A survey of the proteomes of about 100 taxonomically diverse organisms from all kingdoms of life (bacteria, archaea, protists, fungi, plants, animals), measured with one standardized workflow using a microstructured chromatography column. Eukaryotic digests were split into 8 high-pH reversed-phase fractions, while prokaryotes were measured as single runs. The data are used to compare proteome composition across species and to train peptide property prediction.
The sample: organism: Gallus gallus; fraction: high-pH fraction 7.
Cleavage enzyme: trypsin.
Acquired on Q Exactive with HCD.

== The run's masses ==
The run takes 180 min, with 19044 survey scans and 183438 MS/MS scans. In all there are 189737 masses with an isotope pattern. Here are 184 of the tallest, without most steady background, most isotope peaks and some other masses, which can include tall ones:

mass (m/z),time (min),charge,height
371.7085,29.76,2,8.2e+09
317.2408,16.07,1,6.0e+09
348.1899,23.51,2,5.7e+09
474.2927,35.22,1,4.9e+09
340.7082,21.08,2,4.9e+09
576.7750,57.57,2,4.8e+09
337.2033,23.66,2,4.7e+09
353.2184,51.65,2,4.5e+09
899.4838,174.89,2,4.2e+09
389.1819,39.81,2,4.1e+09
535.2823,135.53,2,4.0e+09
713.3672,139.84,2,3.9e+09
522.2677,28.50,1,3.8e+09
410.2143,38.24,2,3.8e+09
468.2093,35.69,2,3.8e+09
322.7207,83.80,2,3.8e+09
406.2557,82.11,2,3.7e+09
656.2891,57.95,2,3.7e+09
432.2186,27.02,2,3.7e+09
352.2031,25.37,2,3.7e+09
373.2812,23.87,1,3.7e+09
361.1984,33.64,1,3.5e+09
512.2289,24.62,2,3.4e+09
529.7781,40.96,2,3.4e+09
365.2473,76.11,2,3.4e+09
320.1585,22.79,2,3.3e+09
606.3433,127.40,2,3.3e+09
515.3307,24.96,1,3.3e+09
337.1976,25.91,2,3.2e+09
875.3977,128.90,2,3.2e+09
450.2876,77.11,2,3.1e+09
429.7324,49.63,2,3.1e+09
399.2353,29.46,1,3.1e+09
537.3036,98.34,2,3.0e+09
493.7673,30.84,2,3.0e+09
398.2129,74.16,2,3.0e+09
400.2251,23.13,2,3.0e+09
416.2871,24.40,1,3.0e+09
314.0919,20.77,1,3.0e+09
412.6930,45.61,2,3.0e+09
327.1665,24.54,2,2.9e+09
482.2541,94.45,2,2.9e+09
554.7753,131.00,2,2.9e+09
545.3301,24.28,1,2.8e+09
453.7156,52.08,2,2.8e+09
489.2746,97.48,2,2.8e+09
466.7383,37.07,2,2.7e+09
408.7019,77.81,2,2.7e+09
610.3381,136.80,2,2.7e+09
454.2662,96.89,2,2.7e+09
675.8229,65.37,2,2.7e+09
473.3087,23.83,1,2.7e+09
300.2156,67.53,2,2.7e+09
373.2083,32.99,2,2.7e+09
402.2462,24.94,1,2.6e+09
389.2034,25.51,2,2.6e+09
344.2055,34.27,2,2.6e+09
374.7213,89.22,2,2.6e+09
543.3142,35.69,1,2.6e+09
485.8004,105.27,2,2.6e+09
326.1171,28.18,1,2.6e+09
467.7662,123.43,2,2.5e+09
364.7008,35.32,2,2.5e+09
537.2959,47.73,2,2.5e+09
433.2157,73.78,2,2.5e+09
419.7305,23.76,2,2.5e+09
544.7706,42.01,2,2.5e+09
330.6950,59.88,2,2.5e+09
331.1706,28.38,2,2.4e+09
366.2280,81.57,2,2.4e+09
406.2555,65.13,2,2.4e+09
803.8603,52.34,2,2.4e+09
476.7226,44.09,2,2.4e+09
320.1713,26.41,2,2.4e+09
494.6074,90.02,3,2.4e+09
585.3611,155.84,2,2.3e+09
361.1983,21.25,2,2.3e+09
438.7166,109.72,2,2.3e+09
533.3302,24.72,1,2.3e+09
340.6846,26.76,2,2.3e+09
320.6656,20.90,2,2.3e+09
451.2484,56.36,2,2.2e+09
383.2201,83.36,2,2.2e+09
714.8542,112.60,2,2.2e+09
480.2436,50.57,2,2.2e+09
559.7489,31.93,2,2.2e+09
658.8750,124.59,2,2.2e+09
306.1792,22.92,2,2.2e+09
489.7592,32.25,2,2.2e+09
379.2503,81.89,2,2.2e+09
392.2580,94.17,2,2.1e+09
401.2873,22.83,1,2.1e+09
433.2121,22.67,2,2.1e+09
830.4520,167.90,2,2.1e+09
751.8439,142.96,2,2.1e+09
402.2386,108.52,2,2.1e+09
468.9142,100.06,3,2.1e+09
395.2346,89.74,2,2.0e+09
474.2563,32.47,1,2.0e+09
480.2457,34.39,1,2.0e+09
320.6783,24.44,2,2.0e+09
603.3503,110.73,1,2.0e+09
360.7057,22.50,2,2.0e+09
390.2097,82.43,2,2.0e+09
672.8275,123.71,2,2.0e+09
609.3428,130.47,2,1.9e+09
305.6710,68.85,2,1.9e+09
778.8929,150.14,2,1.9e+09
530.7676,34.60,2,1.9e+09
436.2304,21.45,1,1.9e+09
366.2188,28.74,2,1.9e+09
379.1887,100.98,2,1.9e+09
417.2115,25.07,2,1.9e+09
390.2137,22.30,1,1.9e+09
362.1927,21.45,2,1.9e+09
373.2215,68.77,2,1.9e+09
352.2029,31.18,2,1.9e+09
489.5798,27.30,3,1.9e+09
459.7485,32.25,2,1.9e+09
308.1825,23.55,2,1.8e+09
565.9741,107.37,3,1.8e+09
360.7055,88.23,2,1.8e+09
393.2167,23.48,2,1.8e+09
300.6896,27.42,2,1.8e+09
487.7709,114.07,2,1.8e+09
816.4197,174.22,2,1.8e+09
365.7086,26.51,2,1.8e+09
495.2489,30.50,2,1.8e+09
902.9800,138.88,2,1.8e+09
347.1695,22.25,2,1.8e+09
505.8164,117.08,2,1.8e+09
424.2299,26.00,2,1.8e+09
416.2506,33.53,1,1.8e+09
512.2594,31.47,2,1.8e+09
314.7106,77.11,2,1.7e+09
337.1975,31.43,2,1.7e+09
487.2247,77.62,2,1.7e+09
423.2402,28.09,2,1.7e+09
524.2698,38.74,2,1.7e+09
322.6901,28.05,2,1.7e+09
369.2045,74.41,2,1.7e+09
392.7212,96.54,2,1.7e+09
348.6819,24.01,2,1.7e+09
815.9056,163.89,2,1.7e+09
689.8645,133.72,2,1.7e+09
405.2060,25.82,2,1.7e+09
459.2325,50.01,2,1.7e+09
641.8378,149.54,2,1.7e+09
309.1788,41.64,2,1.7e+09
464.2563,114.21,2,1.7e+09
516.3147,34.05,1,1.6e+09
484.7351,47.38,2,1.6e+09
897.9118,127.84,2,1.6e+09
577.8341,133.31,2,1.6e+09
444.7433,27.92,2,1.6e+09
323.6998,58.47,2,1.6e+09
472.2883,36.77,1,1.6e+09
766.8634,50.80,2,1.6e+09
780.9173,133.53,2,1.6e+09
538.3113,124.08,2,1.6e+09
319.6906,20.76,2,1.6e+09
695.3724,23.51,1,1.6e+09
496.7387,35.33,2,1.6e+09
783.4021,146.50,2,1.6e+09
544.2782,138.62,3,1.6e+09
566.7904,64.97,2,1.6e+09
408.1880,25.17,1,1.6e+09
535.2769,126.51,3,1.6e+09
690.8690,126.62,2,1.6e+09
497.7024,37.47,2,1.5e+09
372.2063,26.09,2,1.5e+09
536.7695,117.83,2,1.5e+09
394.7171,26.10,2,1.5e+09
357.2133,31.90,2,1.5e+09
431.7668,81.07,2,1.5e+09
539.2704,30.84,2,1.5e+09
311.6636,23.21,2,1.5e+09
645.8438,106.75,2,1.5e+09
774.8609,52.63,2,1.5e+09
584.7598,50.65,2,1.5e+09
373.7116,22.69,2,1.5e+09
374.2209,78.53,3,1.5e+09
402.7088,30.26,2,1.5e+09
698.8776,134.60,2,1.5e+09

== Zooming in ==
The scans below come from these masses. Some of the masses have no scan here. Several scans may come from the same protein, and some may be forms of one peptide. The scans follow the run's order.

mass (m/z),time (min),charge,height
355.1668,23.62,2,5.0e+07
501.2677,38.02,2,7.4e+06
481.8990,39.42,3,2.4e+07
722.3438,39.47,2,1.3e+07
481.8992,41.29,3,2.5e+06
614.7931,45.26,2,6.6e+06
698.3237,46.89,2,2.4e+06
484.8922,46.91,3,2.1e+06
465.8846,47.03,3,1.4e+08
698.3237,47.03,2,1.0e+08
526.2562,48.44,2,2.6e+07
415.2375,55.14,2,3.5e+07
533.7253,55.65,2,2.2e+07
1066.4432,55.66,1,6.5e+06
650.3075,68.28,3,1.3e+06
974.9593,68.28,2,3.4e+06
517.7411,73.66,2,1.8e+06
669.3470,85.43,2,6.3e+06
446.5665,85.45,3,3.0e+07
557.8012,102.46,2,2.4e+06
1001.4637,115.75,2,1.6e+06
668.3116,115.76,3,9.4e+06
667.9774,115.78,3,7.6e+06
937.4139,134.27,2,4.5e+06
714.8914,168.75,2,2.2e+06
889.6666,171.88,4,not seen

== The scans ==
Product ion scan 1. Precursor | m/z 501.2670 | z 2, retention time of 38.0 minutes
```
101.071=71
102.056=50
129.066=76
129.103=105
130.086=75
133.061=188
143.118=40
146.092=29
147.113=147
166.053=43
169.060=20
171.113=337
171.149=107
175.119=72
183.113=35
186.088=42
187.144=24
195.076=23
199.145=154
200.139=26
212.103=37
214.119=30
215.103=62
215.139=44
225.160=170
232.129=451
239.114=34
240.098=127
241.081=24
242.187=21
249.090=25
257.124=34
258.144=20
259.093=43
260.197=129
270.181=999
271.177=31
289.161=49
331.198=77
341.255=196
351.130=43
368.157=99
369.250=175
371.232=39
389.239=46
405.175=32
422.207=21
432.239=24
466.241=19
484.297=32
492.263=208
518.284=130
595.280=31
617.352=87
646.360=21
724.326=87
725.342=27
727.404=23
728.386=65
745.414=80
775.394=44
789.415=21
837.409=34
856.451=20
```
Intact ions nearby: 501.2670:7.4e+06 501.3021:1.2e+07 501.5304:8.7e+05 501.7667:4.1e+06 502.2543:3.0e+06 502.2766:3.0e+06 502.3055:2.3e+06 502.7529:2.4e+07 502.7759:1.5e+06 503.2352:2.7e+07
First choice: QQQVEELK [almost certain]
From: RB1-inducible coiled-coil protein 1 (RB1CC1, E1C330)
Fragment matches:
  101.071 a1
  102.056 imm. E
  129.103 y1-H2O
  130.086 y1-NH3
  147.113 y1
  239.114 b2-H2O
  240.098 b2-NH3
  242.187 y2-H2O
  257.124 b2
  260.197 y2
  368.157 b3-NH3
  371.232 y3-H2O
  389.239 y3
  466.241 b4-H2O
  492.263 parent-H2O 2+
  518.284 y4
  595.280 b5-H2O
  617.352 y5
  724.326 b6-H2O
  727.404 y6-H2O
  728.386 y6-NH3
  745.414 y6
  837.409 b7-H2O
  856.451 y7-NH3

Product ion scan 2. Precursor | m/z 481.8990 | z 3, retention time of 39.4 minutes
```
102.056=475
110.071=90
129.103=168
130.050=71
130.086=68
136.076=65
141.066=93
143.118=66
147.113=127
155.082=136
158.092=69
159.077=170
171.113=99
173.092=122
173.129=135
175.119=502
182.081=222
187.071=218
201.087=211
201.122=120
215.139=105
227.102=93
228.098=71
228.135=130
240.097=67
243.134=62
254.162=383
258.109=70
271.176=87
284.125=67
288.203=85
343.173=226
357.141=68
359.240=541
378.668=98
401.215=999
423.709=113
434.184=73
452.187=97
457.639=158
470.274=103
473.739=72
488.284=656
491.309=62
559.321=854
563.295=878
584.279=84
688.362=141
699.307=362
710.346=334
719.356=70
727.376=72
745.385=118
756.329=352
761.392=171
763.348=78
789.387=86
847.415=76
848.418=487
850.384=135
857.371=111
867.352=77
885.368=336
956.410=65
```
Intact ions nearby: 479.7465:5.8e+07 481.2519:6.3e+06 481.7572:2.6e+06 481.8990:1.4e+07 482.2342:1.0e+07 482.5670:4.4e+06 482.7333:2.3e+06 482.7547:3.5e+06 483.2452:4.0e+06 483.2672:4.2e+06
First choice: GERPGSDGEAEALR [almost certain]
From: Tumor suppressor candidate 1 (TUSC1, A0A8V0XNN8)
Fragment matches:
  102.056 imm. E
  155.082 internal PG
  158.092 y1-NH3
  159.077 a2
  173.092 internal EA-CO
  175.119 y1
  187.071 b2
  201.087 internal EA
  240.097 internal GEA-H2O
  254.162 internal RP
  258.109 internal GEA
  271.176 y2-NH3
  288.203 y2
  343.173 b3
  357.141 internal PGSD
  359.240 y3
  378.668 b8 2+
  434.184 b9-H2O 2+
  470.274 y4-H2O
  488.284 y4
  559.321 y5
  584.279 b6
  688.362 y6
  699.307 b7
  727.376 y7-H2O
  745.385 y7
  756.329 b8
  857.371 a9
  885.368 b9
  956.410 b10

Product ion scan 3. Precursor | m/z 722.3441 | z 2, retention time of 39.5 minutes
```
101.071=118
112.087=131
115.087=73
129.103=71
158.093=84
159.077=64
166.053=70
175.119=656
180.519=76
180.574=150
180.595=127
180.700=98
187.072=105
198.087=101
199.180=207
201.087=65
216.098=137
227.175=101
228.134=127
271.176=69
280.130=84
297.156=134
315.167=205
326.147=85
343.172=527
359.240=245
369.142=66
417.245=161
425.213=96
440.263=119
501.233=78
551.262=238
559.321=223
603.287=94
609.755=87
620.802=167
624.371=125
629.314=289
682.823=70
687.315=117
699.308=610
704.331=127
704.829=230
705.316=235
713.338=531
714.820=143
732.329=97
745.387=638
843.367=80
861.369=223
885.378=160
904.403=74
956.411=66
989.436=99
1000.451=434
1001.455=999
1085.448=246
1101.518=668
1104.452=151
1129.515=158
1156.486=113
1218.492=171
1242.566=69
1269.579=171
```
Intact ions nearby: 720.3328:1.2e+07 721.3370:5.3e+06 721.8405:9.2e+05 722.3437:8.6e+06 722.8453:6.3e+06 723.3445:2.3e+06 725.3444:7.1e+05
Same neutral mass as scan 2, at another charge and at about the same time. Recurring here: scan 2's b3, b7, b9, b10, y1, y3, y5 and y7.
First choice: GERPGSDGEAEALR [almost certain]
From: Tumor suppressor candidate 1 (TUSC1, A0A8V0XNN8)
Fragment matches:
  112.087 imm. R-NH3
  158.093 y1-NH3
  159.077 a2
  175.119 y1
  187.072 b2
  201.087 internal EA
  271.176 y2-NH3
  326.147 b3-NH3
  343.172 b3
  359.240 y3
  551.262 y11 2+
  559.321 y5
  620.802 y12-NH3 2+
  629.314 y12 2+
  699.308 b7
  713.338 parent-H2O 2+
  745.387 y7
  885.378 b9
  956.411 b10
  1085.448 b11
  1101.518 y11
  1156.486 b12
  1269.579 b13

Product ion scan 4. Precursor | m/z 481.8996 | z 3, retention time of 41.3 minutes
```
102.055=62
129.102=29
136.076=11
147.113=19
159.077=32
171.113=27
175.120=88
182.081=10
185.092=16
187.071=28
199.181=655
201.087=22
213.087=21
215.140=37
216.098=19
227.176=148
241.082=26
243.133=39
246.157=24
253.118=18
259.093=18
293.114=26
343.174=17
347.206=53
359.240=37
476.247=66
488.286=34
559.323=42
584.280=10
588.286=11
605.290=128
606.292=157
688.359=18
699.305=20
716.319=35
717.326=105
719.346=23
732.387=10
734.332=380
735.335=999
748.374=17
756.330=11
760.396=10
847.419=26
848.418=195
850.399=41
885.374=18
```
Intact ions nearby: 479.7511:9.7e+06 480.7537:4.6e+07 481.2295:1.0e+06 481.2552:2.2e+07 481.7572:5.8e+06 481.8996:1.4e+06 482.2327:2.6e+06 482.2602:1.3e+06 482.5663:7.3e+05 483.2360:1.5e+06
Same precursor as scan 2, but 2 min later. Shared peaks include scan 2's b7, b8, b9, y1, y3, y4, y5 and y6.
First choice: GERPGSDGEAEALR [highly likely]
From: Tumor suppressor candidate 1 (TUSC1, A0A8V0XNN8)
Fragment matches:
  102.055 imm. E
  159.077 a2
  175.120 y1
  187.071 b2
  343.174 b3
  359.240 y3
  488.286 y4
  559.323 y5
  584.280 b6
  688.359 y6
  699.305 b7
  756.330 b8
  885.374 b9

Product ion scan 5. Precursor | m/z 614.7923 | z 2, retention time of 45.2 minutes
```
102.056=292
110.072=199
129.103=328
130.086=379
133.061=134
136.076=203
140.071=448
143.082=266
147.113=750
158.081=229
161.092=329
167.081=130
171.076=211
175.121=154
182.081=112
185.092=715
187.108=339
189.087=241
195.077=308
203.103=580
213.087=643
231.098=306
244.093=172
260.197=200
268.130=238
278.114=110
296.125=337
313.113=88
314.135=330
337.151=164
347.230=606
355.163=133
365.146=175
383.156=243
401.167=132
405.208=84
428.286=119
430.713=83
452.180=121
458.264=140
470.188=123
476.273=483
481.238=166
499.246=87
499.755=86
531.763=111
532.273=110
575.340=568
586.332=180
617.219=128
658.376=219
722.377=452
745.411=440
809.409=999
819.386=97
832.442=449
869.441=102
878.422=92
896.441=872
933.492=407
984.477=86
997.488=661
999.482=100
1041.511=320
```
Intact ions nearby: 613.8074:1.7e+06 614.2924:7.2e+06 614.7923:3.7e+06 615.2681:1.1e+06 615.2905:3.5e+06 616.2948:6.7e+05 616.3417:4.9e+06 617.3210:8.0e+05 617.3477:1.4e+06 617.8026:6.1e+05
First choice: ETTSSM[Oxidation]VESIK isolated at M+1 [almost certain]
From: Oxysterol-binding protein (OSBPL9, A0A8V1AEH2)
Fragment matches:
  102.056 a1
  129.103 y1-H2O
  130.086 y1-NH3
  147.113 y1
  161.092 internal TS-CO
  171.076 internal TS-H2O
  189.087 internal TS
  203.103 a2
  213.087 b2-H2O
  231.098 b2
  260.197 y2
  314.135 b3-H2O
  347.230 y3
  401.167 b4-H2O
  405.208 y7 2+
  458.264 y4-H2O
  476.273 y4
  499.246 y9 2+
  575.340 y5
  658.376 y6-CH4SO
  722.377 y6
  745.411 y7-CH4SO
  809.409 y7
  832.442 y8-CH4SO
  878.422 y8-H2O
  896.441 y8
  933.492 y9-CH4SO
  997.488 y9

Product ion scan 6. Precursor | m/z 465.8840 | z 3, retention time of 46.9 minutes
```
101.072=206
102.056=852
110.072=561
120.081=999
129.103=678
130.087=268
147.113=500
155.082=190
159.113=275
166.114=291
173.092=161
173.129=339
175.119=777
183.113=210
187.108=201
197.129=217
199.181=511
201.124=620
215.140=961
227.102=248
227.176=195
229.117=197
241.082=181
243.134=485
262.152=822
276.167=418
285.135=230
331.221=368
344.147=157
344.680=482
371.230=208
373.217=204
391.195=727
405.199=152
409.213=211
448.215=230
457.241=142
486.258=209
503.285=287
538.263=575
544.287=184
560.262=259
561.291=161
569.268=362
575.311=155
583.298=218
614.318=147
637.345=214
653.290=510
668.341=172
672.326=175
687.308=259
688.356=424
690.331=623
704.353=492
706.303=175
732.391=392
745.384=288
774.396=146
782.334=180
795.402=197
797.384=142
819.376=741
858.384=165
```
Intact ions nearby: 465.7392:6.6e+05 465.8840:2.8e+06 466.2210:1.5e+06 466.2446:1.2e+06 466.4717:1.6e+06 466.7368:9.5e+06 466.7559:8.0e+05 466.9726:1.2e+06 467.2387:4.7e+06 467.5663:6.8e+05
First choice: KLEDQEDFESR [almost certain]
From: Oxysterol-binding protein (OSBPL9, A0A8V1AEH2)
Fragment matches:
  101.072 imm. Q
  102.056 imm. E
  120.081 imm. F
  175.119 y1
  262.152 y2
  371.230 b3
  391.195 y3
  486.258 b4
  538.263 y4
  614.318 b5
  653.290 y5
  782.334 y6
  858.384 b7

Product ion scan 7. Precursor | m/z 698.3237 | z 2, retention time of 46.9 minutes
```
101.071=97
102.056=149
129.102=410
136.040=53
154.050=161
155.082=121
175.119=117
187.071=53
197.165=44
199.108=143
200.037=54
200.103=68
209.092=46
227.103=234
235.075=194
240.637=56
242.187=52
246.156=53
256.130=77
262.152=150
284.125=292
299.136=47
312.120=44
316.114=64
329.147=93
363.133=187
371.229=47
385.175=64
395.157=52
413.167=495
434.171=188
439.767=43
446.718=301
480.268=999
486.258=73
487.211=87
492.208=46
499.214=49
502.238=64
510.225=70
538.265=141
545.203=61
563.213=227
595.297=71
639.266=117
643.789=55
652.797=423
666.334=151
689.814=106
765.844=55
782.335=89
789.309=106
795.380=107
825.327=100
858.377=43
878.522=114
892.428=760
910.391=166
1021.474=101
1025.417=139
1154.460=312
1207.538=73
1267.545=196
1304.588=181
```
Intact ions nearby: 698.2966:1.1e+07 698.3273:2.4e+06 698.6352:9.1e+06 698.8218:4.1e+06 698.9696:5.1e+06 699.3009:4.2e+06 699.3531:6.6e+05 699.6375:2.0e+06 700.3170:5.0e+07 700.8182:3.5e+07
The same neutral mass as scan 6, in a different charge state and at about the same time. The peaks in common include scan 6's b3, b4, b7, y1, y2, y4 and y6.
First choice: KLEDQEDFESR [almost certain]
From: Oxysterol-binding protein (OSBPL9, A0A8V1AEH2)
Fragment matches:
  101.071 imm. Q
  102.056 imm. E
  175.119 y1
  242.187 b2
  262.152 y2
  371.229 b3
  486.258 b4
  538.265 y4
  689.814 parent-NH3 2+
  782.335 y6
  858.377 b7
  910.391 y7
  1025.417 y8
  1154.460 y9
  1267.545 y10

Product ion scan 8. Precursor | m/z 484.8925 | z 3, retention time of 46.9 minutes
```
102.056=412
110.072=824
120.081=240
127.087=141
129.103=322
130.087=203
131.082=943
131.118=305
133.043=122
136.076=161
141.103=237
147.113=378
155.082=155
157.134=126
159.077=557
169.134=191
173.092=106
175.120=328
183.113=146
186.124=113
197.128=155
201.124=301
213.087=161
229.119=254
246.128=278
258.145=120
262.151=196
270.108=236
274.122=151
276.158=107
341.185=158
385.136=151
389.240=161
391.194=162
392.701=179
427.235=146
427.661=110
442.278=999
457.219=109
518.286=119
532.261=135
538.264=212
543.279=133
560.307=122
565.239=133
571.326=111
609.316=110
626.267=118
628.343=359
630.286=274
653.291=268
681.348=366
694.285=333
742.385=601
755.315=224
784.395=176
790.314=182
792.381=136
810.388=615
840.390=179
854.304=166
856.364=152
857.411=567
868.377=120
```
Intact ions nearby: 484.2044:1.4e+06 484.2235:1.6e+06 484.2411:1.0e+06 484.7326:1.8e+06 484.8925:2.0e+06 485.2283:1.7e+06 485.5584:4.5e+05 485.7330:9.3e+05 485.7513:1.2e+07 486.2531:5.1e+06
First choice: K[Carbamidomethyl]LEDQEDFESR [less likely]
From: Oxysterol-binding protein (OSBPL9, A0A8V1AEH2), if the peptide is right
Fragment matches:
  102.056 imm. E
  120.081 imm. F
  141.103 b2-H2O 2+
  175.120 y1
  262.151 y2
  391.194 y3
  538.264 y4
  543.279 b4
  653.291 y5

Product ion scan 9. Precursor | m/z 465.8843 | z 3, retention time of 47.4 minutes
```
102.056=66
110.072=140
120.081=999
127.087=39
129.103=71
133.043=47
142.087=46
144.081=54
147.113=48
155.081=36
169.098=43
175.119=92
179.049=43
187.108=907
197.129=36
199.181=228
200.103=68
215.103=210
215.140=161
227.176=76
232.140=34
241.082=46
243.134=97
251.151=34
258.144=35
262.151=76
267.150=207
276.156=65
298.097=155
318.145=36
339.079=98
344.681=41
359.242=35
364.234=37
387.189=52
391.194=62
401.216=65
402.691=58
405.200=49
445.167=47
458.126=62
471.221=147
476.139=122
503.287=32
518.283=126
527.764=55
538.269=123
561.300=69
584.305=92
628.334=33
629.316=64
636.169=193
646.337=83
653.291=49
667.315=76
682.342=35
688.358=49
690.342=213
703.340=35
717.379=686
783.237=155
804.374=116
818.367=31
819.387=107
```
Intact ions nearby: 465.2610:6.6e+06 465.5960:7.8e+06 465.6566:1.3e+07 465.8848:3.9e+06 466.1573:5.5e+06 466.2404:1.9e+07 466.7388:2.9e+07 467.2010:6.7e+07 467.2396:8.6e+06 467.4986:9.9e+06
Same precursor as scan 6. Recurring here: that scan's y1, y2, y3 and y5.
First choice: KLEDQEDFESR [almost certain]
From: Oxysterol-binding protein (OSBPL9, A0A8V1AEH2)
Fragment matches:
  102.056 imm. E
  120.081 imm. F
  175.119 y1
  262.151 y2
  318.145 y5-H2O 2+
  391.194 y3
  653.291 y5

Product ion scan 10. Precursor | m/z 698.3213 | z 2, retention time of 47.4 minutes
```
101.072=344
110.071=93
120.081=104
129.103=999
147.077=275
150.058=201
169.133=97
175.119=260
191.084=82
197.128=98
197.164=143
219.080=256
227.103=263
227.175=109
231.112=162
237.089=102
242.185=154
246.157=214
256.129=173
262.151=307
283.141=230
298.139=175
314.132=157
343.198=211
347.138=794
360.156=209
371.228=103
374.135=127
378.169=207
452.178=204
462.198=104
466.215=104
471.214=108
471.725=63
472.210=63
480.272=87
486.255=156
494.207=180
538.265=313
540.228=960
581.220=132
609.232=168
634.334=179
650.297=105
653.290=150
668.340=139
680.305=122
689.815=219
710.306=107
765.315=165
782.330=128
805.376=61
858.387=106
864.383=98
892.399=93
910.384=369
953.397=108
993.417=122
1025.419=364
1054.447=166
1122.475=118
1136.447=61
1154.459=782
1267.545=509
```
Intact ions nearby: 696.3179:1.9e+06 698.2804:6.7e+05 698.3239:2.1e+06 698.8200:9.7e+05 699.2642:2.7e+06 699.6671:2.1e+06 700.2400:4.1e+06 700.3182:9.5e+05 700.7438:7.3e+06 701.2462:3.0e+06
Same neutral mass as scan 6, at another charge. Recurring here: that scan's b3, b4, b7, y1, y2, y4, y5 and y6.
First choice: KLEDQEDFESR [almost certain]
From: Oxysterol-binding protein (OSBPL9, A0A8V1AEH2)
Fragment matches:
  101.072 imm. Q
  120.081 imm. F
  175.119 y1
  242.185 b2
  262.151 y2
  371.228 b3
  486.255 b4
  538.265 y4
  653.290 y5
  689.815 parent-NH3 2+
  765.315 y6-NH3
  782.330 y6
  858.387 b7
  910.384 y7
  1025.419 y8
  1136.447 y9-H2O
  1154.459 y9
  1267.545 y10

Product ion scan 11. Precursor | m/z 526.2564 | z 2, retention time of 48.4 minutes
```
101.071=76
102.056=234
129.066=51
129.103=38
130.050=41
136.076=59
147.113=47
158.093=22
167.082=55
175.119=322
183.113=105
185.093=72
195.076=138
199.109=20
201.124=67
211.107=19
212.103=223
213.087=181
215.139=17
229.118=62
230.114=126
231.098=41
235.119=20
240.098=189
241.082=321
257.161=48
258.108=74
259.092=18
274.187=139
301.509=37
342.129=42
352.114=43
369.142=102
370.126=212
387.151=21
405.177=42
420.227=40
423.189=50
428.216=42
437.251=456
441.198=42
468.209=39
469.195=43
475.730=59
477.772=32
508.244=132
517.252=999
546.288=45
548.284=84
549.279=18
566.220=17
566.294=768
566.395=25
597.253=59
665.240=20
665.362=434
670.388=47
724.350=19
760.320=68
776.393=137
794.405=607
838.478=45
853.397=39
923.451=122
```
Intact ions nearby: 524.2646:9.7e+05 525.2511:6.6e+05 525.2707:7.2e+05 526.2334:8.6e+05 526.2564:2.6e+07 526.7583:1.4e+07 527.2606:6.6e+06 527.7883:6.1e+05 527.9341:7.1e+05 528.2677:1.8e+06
First choice: QEEVEYVR [almost certain]
From: Adapter molecule crk (CRK, Q04929)
Fragment matches:
  101.071 a1
  102.056 imm. E
  136.076 imm. Y
  158.093 y1-NH3
  175.119 y1
  201.124 internal EV-CO
  211.107 internal EV-H2O
  229.118 internal EV
  230.114 a2
  231.098 internal EE-CO
  240.098 b2-H2O
  241.082 b2-NH3
  257.161 y2-NH3
  258.108 b2
  259.092 internal EE
  274.187 y2
  369.142 b3-H2O
  370.126 b3-NH3
  387.151 b3
  420.227 y3-NH3
  437.251 y3
  468.209 b4-H2O
  469.195 b4-NH3
  517.252 parent-H2O 2+
  548.284 y4-H2O
  566.294 y4
  597.253 b5-H2O
  665.362 y5
  760.320 b6-H2O
  776.393 y6-H2O
  794.405 y6
  923.451 y7

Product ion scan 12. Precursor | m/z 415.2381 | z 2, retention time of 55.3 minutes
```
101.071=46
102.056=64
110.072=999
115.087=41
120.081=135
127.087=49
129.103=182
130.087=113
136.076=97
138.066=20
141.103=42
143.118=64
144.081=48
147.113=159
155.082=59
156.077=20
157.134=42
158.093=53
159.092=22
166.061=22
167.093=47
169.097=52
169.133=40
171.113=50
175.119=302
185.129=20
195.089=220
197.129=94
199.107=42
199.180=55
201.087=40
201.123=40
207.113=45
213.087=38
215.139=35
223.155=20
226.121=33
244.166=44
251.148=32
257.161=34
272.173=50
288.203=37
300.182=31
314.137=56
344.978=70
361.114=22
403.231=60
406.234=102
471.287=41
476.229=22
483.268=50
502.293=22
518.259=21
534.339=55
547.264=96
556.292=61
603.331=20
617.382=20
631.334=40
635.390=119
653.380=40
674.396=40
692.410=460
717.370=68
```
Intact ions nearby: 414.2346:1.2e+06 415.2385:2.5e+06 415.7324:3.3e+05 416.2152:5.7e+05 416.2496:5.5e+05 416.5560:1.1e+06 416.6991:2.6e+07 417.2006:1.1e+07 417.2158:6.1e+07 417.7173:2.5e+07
First choice: HGTFLVR [almost certain]
From: Adapter molecule crk (CRK, Q04929)
Fragment matches:
  110.072 imm. H
  120.081 imm. F
  158.093 y1-NH3
  167.093 a2
  175.119 y1
  195.089 b2
  257.161 y2-NH3
  406.234 parent-H2O 2+
  534.339 y4
  556.292 b5
  617.382 y5-H2O
  635.390 y5
  674.396 y6-H2O
  692.410 y6

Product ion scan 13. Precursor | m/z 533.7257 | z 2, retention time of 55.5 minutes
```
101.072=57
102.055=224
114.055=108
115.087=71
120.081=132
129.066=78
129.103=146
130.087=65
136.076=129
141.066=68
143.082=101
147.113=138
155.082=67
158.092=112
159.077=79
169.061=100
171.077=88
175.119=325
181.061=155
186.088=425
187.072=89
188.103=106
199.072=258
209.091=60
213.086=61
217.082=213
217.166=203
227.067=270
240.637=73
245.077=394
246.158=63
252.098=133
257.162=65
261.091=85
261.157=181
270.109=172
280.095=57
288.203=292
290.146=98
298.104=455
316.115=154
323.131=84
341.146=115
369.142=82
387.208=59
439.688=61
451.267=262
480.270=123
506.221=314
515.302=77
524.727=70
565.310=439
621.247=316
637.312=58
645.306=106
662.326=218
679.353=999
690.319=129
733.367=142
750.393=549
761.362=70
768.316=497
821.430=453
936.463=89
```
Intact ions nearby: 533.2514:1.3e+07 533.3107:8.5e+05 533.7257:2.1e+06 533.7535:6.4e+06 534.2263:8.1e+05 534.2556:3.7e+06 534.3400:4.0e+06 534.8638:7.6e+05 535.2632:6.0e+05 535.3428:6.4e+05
First choice: [Acetyl]-AGQFDSEDR [almost certain]
From: Adapter molecule crk (CRK, Q04929)
Fragment matches:
  101.072 imm. Q
  102.055 imm. E
  114.055 b1
  120.081 imm. F
  143.082 a2
  158.092 y1-NH3
  171.077 b2
  175.119 y1
  290.146 y2
  439.688 y7-H2O 2+
  506.221 y4
  621.247 y5
  768.316 y6

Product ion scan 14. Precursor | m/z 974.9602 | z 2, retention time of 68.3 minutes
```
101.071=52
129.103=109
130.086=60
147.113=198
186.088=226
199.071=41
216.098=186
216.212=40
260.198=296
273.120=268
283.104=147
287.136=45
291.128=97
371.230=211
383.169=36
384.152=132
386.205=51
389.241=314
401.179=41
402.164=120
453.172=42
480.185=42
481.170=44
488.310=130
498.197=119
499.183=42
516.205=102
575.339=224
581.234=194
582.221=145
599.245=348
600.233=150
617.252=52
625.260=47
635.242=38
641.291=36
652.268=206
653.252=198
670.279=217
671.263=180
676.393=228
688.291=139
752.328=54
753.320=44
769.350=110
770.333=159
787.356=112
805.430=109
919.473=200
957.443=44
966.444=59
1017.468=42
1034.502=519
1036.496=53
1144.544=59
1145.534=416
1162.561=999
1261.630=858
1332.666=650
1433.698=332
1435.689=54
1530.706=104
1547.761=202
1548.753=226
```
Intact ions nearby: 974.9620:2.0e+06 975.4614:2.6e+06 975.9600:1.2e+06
First choice: ESGQNTAVQDNETSVELK [almost certain]
From: RB1-inducible coiled-coil protein 1 (RB1CC1, E1C330)
Fragment matches:
  101.071 imm. Q
  129.103 y1-H2O
  130.086 y1-NH3
  147.113 y1
  186.088 internal GQ
  199.071 b2-H2O
  216.098 internal NT
  260.198 y2
  273.120 internal SGQ
  287.136 internal NTA
  371.230 y3-H2O
  384.152 b4-H2O
  386.205 internal NTAV
  389.241 y3
  401.179 internal GQNT
  402.164 b4
  488.310 y4
  498.197 b5-H2O
  499.183 b5-NH3
  516.205 b5
  575.339 y5
  599.245 b6-H2O
  600.233 b6-NH3
  617.252 b6
  670.279 b7-H2O
  671.263 b7-NH3
  676.393 y6
  688.291 b7
  769.350 b8-H2O
  770.333 b8-NH3
  787.356 b8
  805.430 y7
  919.473 y8
  966.444 parent-NH3 2+
  1017.468 y9-NH3
  1034.502 y9
  1144.544 y10-H2O
  1145.534 y10-NH3
  1162.561 y10
  1261.630 y11
  1332.666 y12
  1433.698 y13
  1547.761 y14
  1548.753 y14 M+1

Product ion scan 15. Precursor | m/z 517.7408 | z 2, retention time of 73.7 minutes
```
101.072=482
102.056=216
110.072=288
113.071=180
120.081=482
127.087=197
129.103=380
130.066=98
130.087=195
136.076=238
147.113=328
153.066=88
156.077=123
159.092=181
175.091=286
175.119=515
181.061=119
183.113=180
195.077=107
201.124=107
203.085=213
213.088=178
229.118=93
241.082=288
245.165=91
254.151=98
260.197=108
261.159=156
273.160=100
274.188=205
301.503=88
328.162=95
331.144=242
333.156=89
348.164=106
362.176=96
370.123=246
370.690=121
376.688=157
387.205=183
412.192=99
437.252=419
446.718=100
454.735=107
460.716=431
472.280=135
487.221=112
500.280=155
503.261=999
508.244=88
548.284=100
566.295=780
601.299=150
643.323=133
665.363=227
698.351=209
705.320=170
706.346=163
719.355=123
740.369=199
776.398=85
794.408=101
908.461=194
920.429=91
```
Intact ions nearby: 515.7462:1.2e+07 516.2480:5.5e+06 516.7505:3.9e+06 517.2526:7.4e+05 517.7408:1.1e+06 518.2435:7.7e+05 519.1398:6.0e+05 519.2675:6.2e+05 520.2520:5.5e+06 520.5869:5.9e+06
Against scan 11, this peptide measures about 17.03 Da lighter. The peaks in common include scan 11's y1, y2, y3, y4, y5 and y6. Shifted by that mass: scan 11's b2 to 241.082, b3 to 370.123.
First choice: [Gln->pyro-Glu]-QEEVEYVR [almost certain]
From: Adapter molecule crk (CRK, Q04929)
Fragment matches:
  101.072 imm. Q
  102.056 imm. E
  136.076 imm. Y
  175.119 y1
  213.088 a2
  241.082 b2
  274.188 y2
  370.123 b3
  437.252 y3
  548.284 y4-H2O
  566.295 y4
  665.363 y5
  776.398 y6-H2O
  794.408 y6

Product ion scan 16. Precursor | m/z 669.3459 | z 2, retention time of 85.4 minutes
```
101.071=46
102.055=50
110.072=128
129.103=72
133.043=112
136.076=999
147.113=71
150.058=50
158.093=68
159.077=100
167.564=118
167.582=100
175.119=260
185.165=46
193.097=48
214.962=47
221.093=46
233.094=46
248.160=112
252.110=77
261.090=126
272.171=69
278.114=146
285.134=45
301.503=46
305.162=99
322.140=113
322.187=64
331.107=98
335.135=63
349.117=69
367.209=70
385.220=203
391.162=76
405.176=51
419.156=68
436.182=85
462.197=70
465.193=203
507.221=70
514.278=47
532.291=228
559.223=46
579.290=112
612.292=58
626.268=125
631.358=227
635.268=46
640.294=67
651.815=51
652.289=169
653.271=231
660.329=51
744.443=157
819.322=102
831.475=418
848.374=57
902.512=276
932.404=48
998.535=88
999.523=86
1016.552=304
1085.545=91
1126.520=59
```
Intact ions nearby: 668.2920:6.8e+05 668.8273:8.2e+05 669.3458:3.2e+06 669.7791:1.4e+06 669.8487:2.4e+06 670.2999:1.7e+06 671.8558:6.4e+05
First choice: TGYNASIVFHTK [almost certain]
From: Oxysterol-binding protein (OSBPL9, A0A8V1AEH2)
Fragment matches:
  110.072 imm. H
  129.103 y1-H2O
  136.076 imm. Y
  147.113 y1
  159.077 b2
  193.097 internal GY-CO
  221.093 internal GY
  248.160 y2
  278.114 internal YN
  285.134 internal FH
  322.140 b3
  335.135 internal GYN
  367.209 y3-H2O
  385.220 y3
  419.156 b4-NH3
  436.182 b4
  507.221 b5
  514.278 y4-H2O
  532.291 y4
  631.358 y5
  744.443 y6
  831.475 y7
  902.512 y8
  998.535 y9-H2O
  999.523 y9-NH3
  1016.552 y9

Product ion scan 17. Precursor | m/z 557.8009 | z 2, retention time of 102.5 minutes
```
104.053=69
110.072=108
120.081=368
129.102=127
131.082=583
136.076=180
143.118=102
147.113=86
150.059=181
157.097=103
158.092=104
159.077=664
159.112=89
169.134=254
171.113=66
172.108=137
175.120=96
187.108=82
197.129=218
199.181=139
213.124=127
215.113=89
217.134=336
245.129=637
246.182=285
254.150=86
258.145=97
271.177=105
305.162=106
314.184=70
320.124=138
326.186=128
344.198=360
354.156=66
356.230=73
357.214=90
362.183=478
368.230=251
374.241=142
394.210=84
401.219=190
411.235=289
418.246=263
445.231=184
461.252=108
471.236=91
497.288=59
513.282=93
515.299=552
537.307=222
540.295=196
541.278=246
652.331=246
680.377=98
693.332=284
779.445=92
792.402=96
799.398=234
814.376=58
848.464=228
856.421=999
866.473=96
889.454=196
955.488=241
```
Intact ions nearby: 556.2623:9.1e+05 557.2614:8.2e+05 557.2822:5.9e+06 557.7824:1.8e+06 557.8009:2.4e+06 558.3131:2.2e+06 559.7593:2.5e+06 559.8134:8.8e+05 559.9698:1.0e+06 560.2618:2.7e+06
First choice: LTHLGSAVSVM [more likely than not]
From: RB1-inducible coiled-coil protein 1 (RB1CC1, E1C330), if the peptide is right
Fragment matches:
  104.053 imm. M
  110.072 imm. H
  150.059 y1
  197.129 b2-H2O
  680.377 b7
  779.445 b8
  848.464 b9-H2O
  866.473 b9

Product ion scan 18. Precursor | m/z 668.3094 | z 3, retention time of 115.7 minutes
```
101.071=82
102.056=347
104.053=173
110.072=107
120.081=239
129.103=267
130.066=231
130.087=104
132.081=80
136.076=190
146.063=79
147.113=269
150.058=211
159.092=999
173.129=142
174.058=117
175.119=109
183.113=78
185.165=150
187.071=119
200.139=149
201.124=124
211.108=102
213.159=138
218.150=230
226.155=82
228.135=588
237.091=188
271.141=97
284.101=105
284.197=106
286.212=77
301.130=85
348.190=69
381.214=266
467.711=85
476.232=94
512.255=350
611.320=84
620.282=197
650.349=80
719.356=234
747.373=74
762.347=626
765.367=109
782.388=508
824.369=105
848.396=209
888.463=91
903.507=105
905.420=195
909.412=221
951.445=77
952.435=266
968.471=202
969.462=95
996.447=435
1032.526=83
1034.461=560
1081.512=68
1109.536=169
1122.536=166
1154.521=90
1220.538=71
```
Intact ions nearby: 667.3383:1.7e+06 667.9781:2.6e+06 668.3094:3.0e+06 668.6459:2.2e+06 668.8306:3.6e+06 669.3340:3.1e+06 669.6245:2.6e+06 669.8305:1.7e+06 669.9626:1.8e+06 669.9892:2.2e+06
First choice: KPFC[Carbamidomethyl]SVEGEWNGVMYAK isolated at M+1 [almost certain]
From: Oxysterol-binding protein (OSBPL9, A0A8V1AEH2)
Fragment matches:
  102.056 imm. E
  104.053 imm. M
  120.081 imm. F
  129.103 y1-H2O
  130.087 y1-NH3
  136.076 imm. Y
  147.113 y1
  159.092 imm. W
  187.071 internal EG
  200.139 y2-H2O
  201.124 y2-NH3
  218.150 y2
  226.155 b2
  271.141 internal NGV
  301.130 internal WN
  381.214 y3
  512.255 y4
  611.320 y5
  620.282 b5
  719.356 b6
  765.367 y7-NH3
  782.388 y7
  848.396 b7
  905.420 b8
  951.445 y8-NH3
  968.471 y8
  1034.461 b9
  1154.521 y10
  1220.538 b10

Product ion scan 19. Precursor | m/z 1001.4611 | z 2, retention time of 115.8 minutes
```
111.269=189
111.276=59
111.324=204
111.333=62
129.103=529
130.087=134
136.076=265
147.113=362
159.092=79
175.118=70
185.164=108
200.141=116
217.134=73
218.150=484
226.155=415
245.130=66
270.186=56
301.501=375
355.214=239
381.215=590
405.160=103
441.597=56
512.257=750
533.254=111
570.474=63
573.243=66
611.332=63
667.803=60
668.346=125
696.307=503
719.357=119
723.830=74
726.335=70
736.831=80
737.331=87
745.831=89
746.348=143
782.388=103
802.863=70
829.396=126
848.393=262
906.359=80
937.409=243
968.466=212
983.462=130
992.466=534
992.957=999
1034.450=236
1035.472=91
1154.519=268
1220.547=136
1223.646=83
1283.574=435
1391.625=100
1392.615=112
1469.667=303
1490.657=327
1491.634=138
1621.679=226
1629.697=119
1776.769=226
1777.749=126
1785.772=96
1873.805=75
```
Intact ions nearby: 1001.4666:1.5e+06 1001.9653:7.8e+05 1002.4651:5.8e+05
First choice: KPFC[Carbamidomethyl]SVEGEWNGVMYAK [almost certain]
From: Oxysterol-binding protein (OSBPL9, A0A8V1AEH2)
Fragment matches:
  129.103 y1-H2O
  130.087 y1-NH3
  136.076 imm. Y
  147.113 y1
  159.092 imm. W
  200.141 y2-H2O
  217.134 internal PF-CO
  218.150 y2
  226.155 b2
  245.130 internal PF
  355.214 b3-H2O
  381.215 y3
  405.160 internal PFC[Carbamidomethyl]
  512.257 y4
  533.254 b4
  611.332 y5
  667.803 b11 2+
  668.346 y6
  696.307 b12 2+
  719.357 b6
  726.335 y13-H2O 2+
  736.831 b13-H2O 2+
  737.331 b13-NH3 2+
  745.831 b13 2+
  782.388 y7
  802.863 b14-NH3 2+
  848.393 b7
  937.409 y16 2+
  968.466 y8
  992.466 parent-H2O 2+
  992.957 parent-NH3 2+
  1034.450 b9
  1154.519 y10
  1220.547 b10
  1283.574 y11
  1391.625 b12
  1469.667 y13
  1490.657 b13
  1629.697 y14
  1776.769 y15
  1873.805 y16

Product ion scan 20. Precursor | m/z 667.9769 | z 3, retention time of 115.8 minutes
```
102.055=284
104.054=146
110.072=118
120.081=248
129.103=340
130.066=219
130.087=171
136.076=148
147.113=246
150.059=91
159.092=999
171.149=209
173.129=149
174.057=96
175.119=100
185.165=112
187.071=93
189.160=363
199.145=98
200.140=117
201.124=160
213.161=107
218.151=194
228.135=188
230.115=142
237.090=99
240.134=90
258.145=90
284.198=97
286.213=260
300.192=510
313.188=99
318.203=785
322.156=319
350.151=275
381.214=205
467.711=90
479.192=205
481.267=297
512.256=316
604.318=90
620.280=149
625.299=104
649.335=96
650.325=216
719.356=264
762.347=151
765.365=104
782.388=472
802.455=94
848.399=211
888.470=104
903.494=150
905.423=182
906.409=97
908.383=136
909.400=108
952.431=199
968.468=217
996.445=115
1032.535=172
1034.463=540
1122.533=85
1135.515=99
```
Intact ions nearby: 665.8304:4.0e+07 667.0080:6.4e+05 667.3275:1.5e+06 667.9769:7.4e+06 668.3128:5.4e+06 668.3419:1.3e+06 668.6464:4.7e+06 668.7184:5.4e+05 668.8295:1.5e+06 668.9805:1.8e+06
Same neutral mass as scan 19, at another charge and at about the same time. Recurring here: scan 19's b7, b9, y1, y2, y3, y4, y7 and y8.
First choice: KPFC[Carbamidomethyl]SVEGEWNGVMYAK [almost certain]
From: Oxysterol-binding protein (OSBPL9, A0A8V1AEH2)
Fragment matches:
  102.055 imm. E
  104.054 imm. M
  120.081 imm. F
  129.103 y1-H2O
  130.087 y1-NH3
  136.076 imm. Y
  147.113 y1
  159.092 imm. W
  200.140 y2-H2O
  201.124 y2-NH3
  218.151 y2
  381.214 y3
  512.256 y4
  719.356 b6
  765.365 y7-NH3
  782.388 y7
  848.399 b7
  905.423 b8
  968.468 y8
  1034.463 b9

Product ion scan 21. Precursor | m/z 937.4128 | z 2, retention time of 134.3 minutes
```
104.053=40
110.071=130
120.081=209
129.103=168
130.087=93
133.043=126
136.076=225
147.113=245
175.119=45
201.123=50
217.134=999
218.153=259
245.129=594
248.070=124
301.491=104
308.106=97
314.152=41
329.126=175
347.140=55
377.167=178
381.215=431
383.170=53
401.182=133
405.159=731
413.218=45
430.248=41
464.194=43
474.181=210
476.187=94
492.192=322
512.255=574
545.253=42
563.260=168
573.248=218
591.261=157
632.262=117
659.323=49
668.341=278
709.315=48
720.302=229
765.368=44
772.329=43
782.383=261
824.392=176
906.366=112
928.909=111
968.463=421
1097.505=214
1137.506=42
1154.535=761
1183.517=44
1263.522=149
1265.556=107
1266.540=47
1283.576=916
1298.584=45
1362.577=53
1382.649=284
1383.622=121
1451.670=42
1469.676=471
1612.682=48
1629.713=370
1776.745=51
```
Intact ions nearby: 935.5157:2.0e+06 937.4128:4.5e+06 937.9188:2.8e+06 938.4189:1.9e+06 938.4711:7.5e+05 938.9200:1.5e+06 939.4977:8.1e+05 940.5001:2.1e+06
Compared with scan 19, the neutral mass is about 128.10 Da lighter. Recurring here: scan 19's y4, y6, y7, y8, y10, y11, y13 and y14. Moved by the same mass: scan 19's b4 to 405.159 (b3 here), b6 to 591.261 (b5 here), b7 to 720.302 (b6 here), b9 to 906.366 (b8 here), b12 to 1263.522 (b11 here).
First choice: PFC[Carbamidomethyl]SVEGEWNGVMYAK [almost certain]
From: Oxysterol-binding protein (OSBPL9, A0A8V1AEH2)
Fragment matches:
  104.053 imm. M
  120.081 imm. F
  129.103 y1-H2O
  130.087 y1-NH3
  133.043 imm. C(cam)
  136.076 imm. Y
  147.113 y1
  201.123 y2-NH3
  217.134 a2
  218.153 y2
  245.129 b2
  248.070 internal C[Carbamidomethyl]S
  308.106 internal FC[Carbamidomethyl]
  329.126 internal C[Carbamidomethyl]SV-H2O
  347.140 internal C[Carbamidomethyl]SV
  377.167 a3
  381.215 y3
  405.159 b3
  464.194 a4
  474.181 b4-H2O
  492.192 b4
  512.255 y4
  573.248 b5-H2O
  591.261 b5
  668.341 y6
  720.302 b6
  765.368 y7-NH3
  782.383 y7
  906.366 b8
  928.909 parent-NH3 2+
  968.463 y8
  1097.505 y9
  1137.506 y10-NH3
  1154.535 y10
  1263.522 b11
  1265.556 y11-H2O
  1266.540 y11-NH3
  1283.576 y11
  1362.577 b12
  1382.649 y12
  1451.670 y13-H2O
  1469.676 y13
  1612.682 y14-NH3
  1629.713 y14

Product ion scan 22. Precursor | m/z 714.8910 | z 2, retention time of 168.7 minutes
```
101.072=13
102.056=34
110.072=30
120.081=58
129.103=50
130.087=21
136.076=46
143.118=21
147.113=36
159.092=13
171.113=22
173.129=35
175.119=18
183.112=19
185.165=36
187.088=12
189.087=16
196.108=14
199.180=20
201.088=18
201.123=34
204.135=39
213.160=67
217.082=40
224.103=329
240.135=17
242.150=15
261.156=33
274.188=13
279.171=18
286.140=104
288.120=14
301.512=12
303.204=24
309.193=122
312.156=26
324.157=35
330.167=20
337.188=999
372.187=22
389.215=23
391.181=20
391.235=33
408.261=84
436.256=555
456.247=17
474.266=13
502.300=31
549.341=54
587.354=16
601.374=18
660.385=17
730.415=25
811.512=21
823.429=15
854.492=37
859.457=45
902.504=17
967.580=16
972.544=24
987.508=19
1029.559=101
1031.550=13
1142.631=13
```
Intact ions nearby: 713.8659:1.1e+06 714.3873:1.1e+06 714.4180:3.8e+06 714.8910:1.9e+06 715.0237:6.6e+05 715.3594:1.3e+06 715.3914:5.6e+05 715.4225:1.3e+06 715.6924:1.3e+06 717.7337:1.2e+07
First choice: GDLLGLEEVLQNK isolated at M+1 [highly likely]
From: RB1-inducible coiled-coil protein 1 (RB1CC1, E1C330)
Fragment matches:
  101.072 imm. Q
  102.056 imm. E
  129.103 y1-H2O
  130.087 y1-NH3
  147.113 y1
  261.156 y2
  286.140 b3
  372.187 y3-NH3
  389.215 y3
  456.247 b5
  502.300 y4
  601.374 y5
  730.415 y6
  859.457 y7
  972.544 y8
  1029.559 y9
  1142.631 y10

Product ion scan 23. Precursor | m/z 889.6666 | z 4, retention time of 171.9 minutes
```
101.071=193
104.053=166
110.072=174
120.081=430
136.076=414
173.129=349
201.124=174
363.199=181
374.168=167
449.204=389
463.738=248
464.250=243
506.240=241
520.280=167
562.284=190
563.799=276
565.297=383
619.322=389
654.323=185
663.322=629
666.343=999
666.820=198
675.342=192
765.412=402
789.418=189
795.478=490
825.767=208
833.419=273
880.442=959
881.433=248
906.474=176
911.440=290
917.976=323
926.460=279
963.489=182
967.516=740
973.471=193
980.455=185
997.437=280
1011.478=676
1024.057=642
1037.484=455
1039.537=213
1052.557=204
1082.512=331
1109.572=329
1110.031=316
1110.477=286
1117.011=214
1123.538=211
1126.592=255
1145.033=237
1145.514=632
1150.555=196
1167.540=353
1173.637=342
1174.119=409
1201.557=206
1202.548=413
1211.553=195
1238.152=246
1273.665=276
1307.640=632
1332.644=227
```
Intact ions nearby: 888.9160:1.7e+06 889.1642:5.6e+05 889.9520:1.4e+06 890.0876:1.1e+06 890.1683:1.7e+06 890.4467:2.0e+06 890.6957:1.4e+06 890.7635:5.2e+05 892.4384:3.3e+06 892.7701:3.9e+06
First choice: SIGVHNIGQGC[Carbamidomethyl]VTC[Carbamidomethyl]LDYDEHYILTFPNGYGR [highly likely]
From: Oxysterol-binding protein (OSBPL9, A0A8V1AEH2)
Fragment matches:
  101.071 imm. Q
  110.072 imm. H
  120.081 imm. F
  136.076 imm. Y
  173.129 a2
  201.124 b2
  663.322 y6
  906.474 b9
  911.440 y8
  963.489 b10
  980.455 y16 2+
  1117.011 y18 2+
  1123.538 b11
  1167.540 y19 2+

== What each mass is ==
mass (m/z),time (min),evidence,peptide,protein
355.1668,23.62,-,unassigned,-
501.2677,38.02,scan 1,QQQVEELK,RB1CC1
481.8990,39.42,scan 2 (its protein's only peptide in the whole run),GERPGSDGEAEALR,TUSC1 (rests on one peptide)
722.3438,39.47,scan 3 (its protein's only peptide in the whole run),GERPGSDGEAEALR,TUSC1 (rests on one peptide)
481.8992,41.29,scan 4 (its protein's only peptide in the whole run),GERPGSDGEAEALR,TUSC1 (rests on one peptide)
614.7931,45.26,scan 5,ETTSSM[Oxidation]VESIK isolated at M+1,OSBPL9
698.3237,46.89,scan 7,KLEDQEDFESR,OSBPL9
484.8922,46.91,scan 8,K[Carbamidomethyl]LEDQEDFESR (only a guess),"OSBPL9, if the peptide is right"
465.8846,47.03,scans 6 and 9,KLEDQEDFESR,OSBPL9
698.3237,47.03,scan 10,KLEDQEDFESR,OSBPL9
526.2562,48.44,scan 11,QEEVEYVR,CRK
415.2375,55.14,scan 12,HGTFLVR,CRK
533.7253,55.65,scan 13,[Acetyl]-AGQFDSEDR,CRK
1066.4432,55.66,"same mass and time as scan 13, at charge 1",[Acetyl]-AGQFDSEDR,CRK
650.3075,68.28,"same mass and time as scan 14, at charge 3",ESGQNTAVQDNETSVELK,RB1CC1
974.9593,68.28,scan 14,ESGQNTAVQDNETSVELK,RB1CC1
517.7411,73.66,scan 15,[Gln->pyro-Glu]-QEEVEYVR,CRK
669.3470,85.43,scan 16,TGYNASIVFHTK,OSBPL9
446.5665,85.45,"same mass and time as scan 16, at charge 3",TGYNASIVFHTK,OSBPL9
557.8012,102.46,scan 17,LTHLGSAVSVM (uncertain),"RB1CC1, if the peptide is right"
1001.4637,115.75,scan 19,KPFC[Carbamidomethyl]SVEGEWNGVMYAK,OSBPL9
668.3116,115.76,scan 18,KPFC[Carbamidomethyl]SVEGEWNGVMYAK isolated at M+1,OSBPL9
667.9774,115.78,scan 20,KPFC[Carbamidomethyl]SVEGEWNGVMYAK,OSBPL9
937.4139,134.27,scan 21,PFC[Carbamidomethyl]SVEGEWNGVMYAK,OSBPL9
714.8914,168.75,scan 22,GDLLGLEEVLQNK isolated at M+1,RB1CC1
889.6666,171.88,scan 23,SIGVHNIGQGC[Carbamidomethyl]VTC[Carbamidomethyl]LDYDEHYILTFPNGYGR,OSBPL9

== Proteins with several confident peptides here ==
- Scans 1, 14 and 22: 3 peptides of RB1-inducible coiled-coil protein 1 (RB1CC1, E1C330). These scans cover residues 282-299, 902-914 and 1045-1052 of its 1598 residues. Scan 17 may belong here too.
- Scans 5, 6, 7, 9, 10, 16, 18, 19, 20, 21 and 23: 6 peptides of Oxysterol-binding protein (OSBPL9, A0A8V1AEH2). These scans cover residues 148-158, 507-537, 558-569, 590-606 and 630-640 of its 710 residues. Scan 8 may belong here too.
- Scans 11, 12, 13 and 15: 3 peptides of Adapter molecule crk (CRK, Q04929). These scans cover residues 2-10, 32-38 and 132-139 of its 305 residues.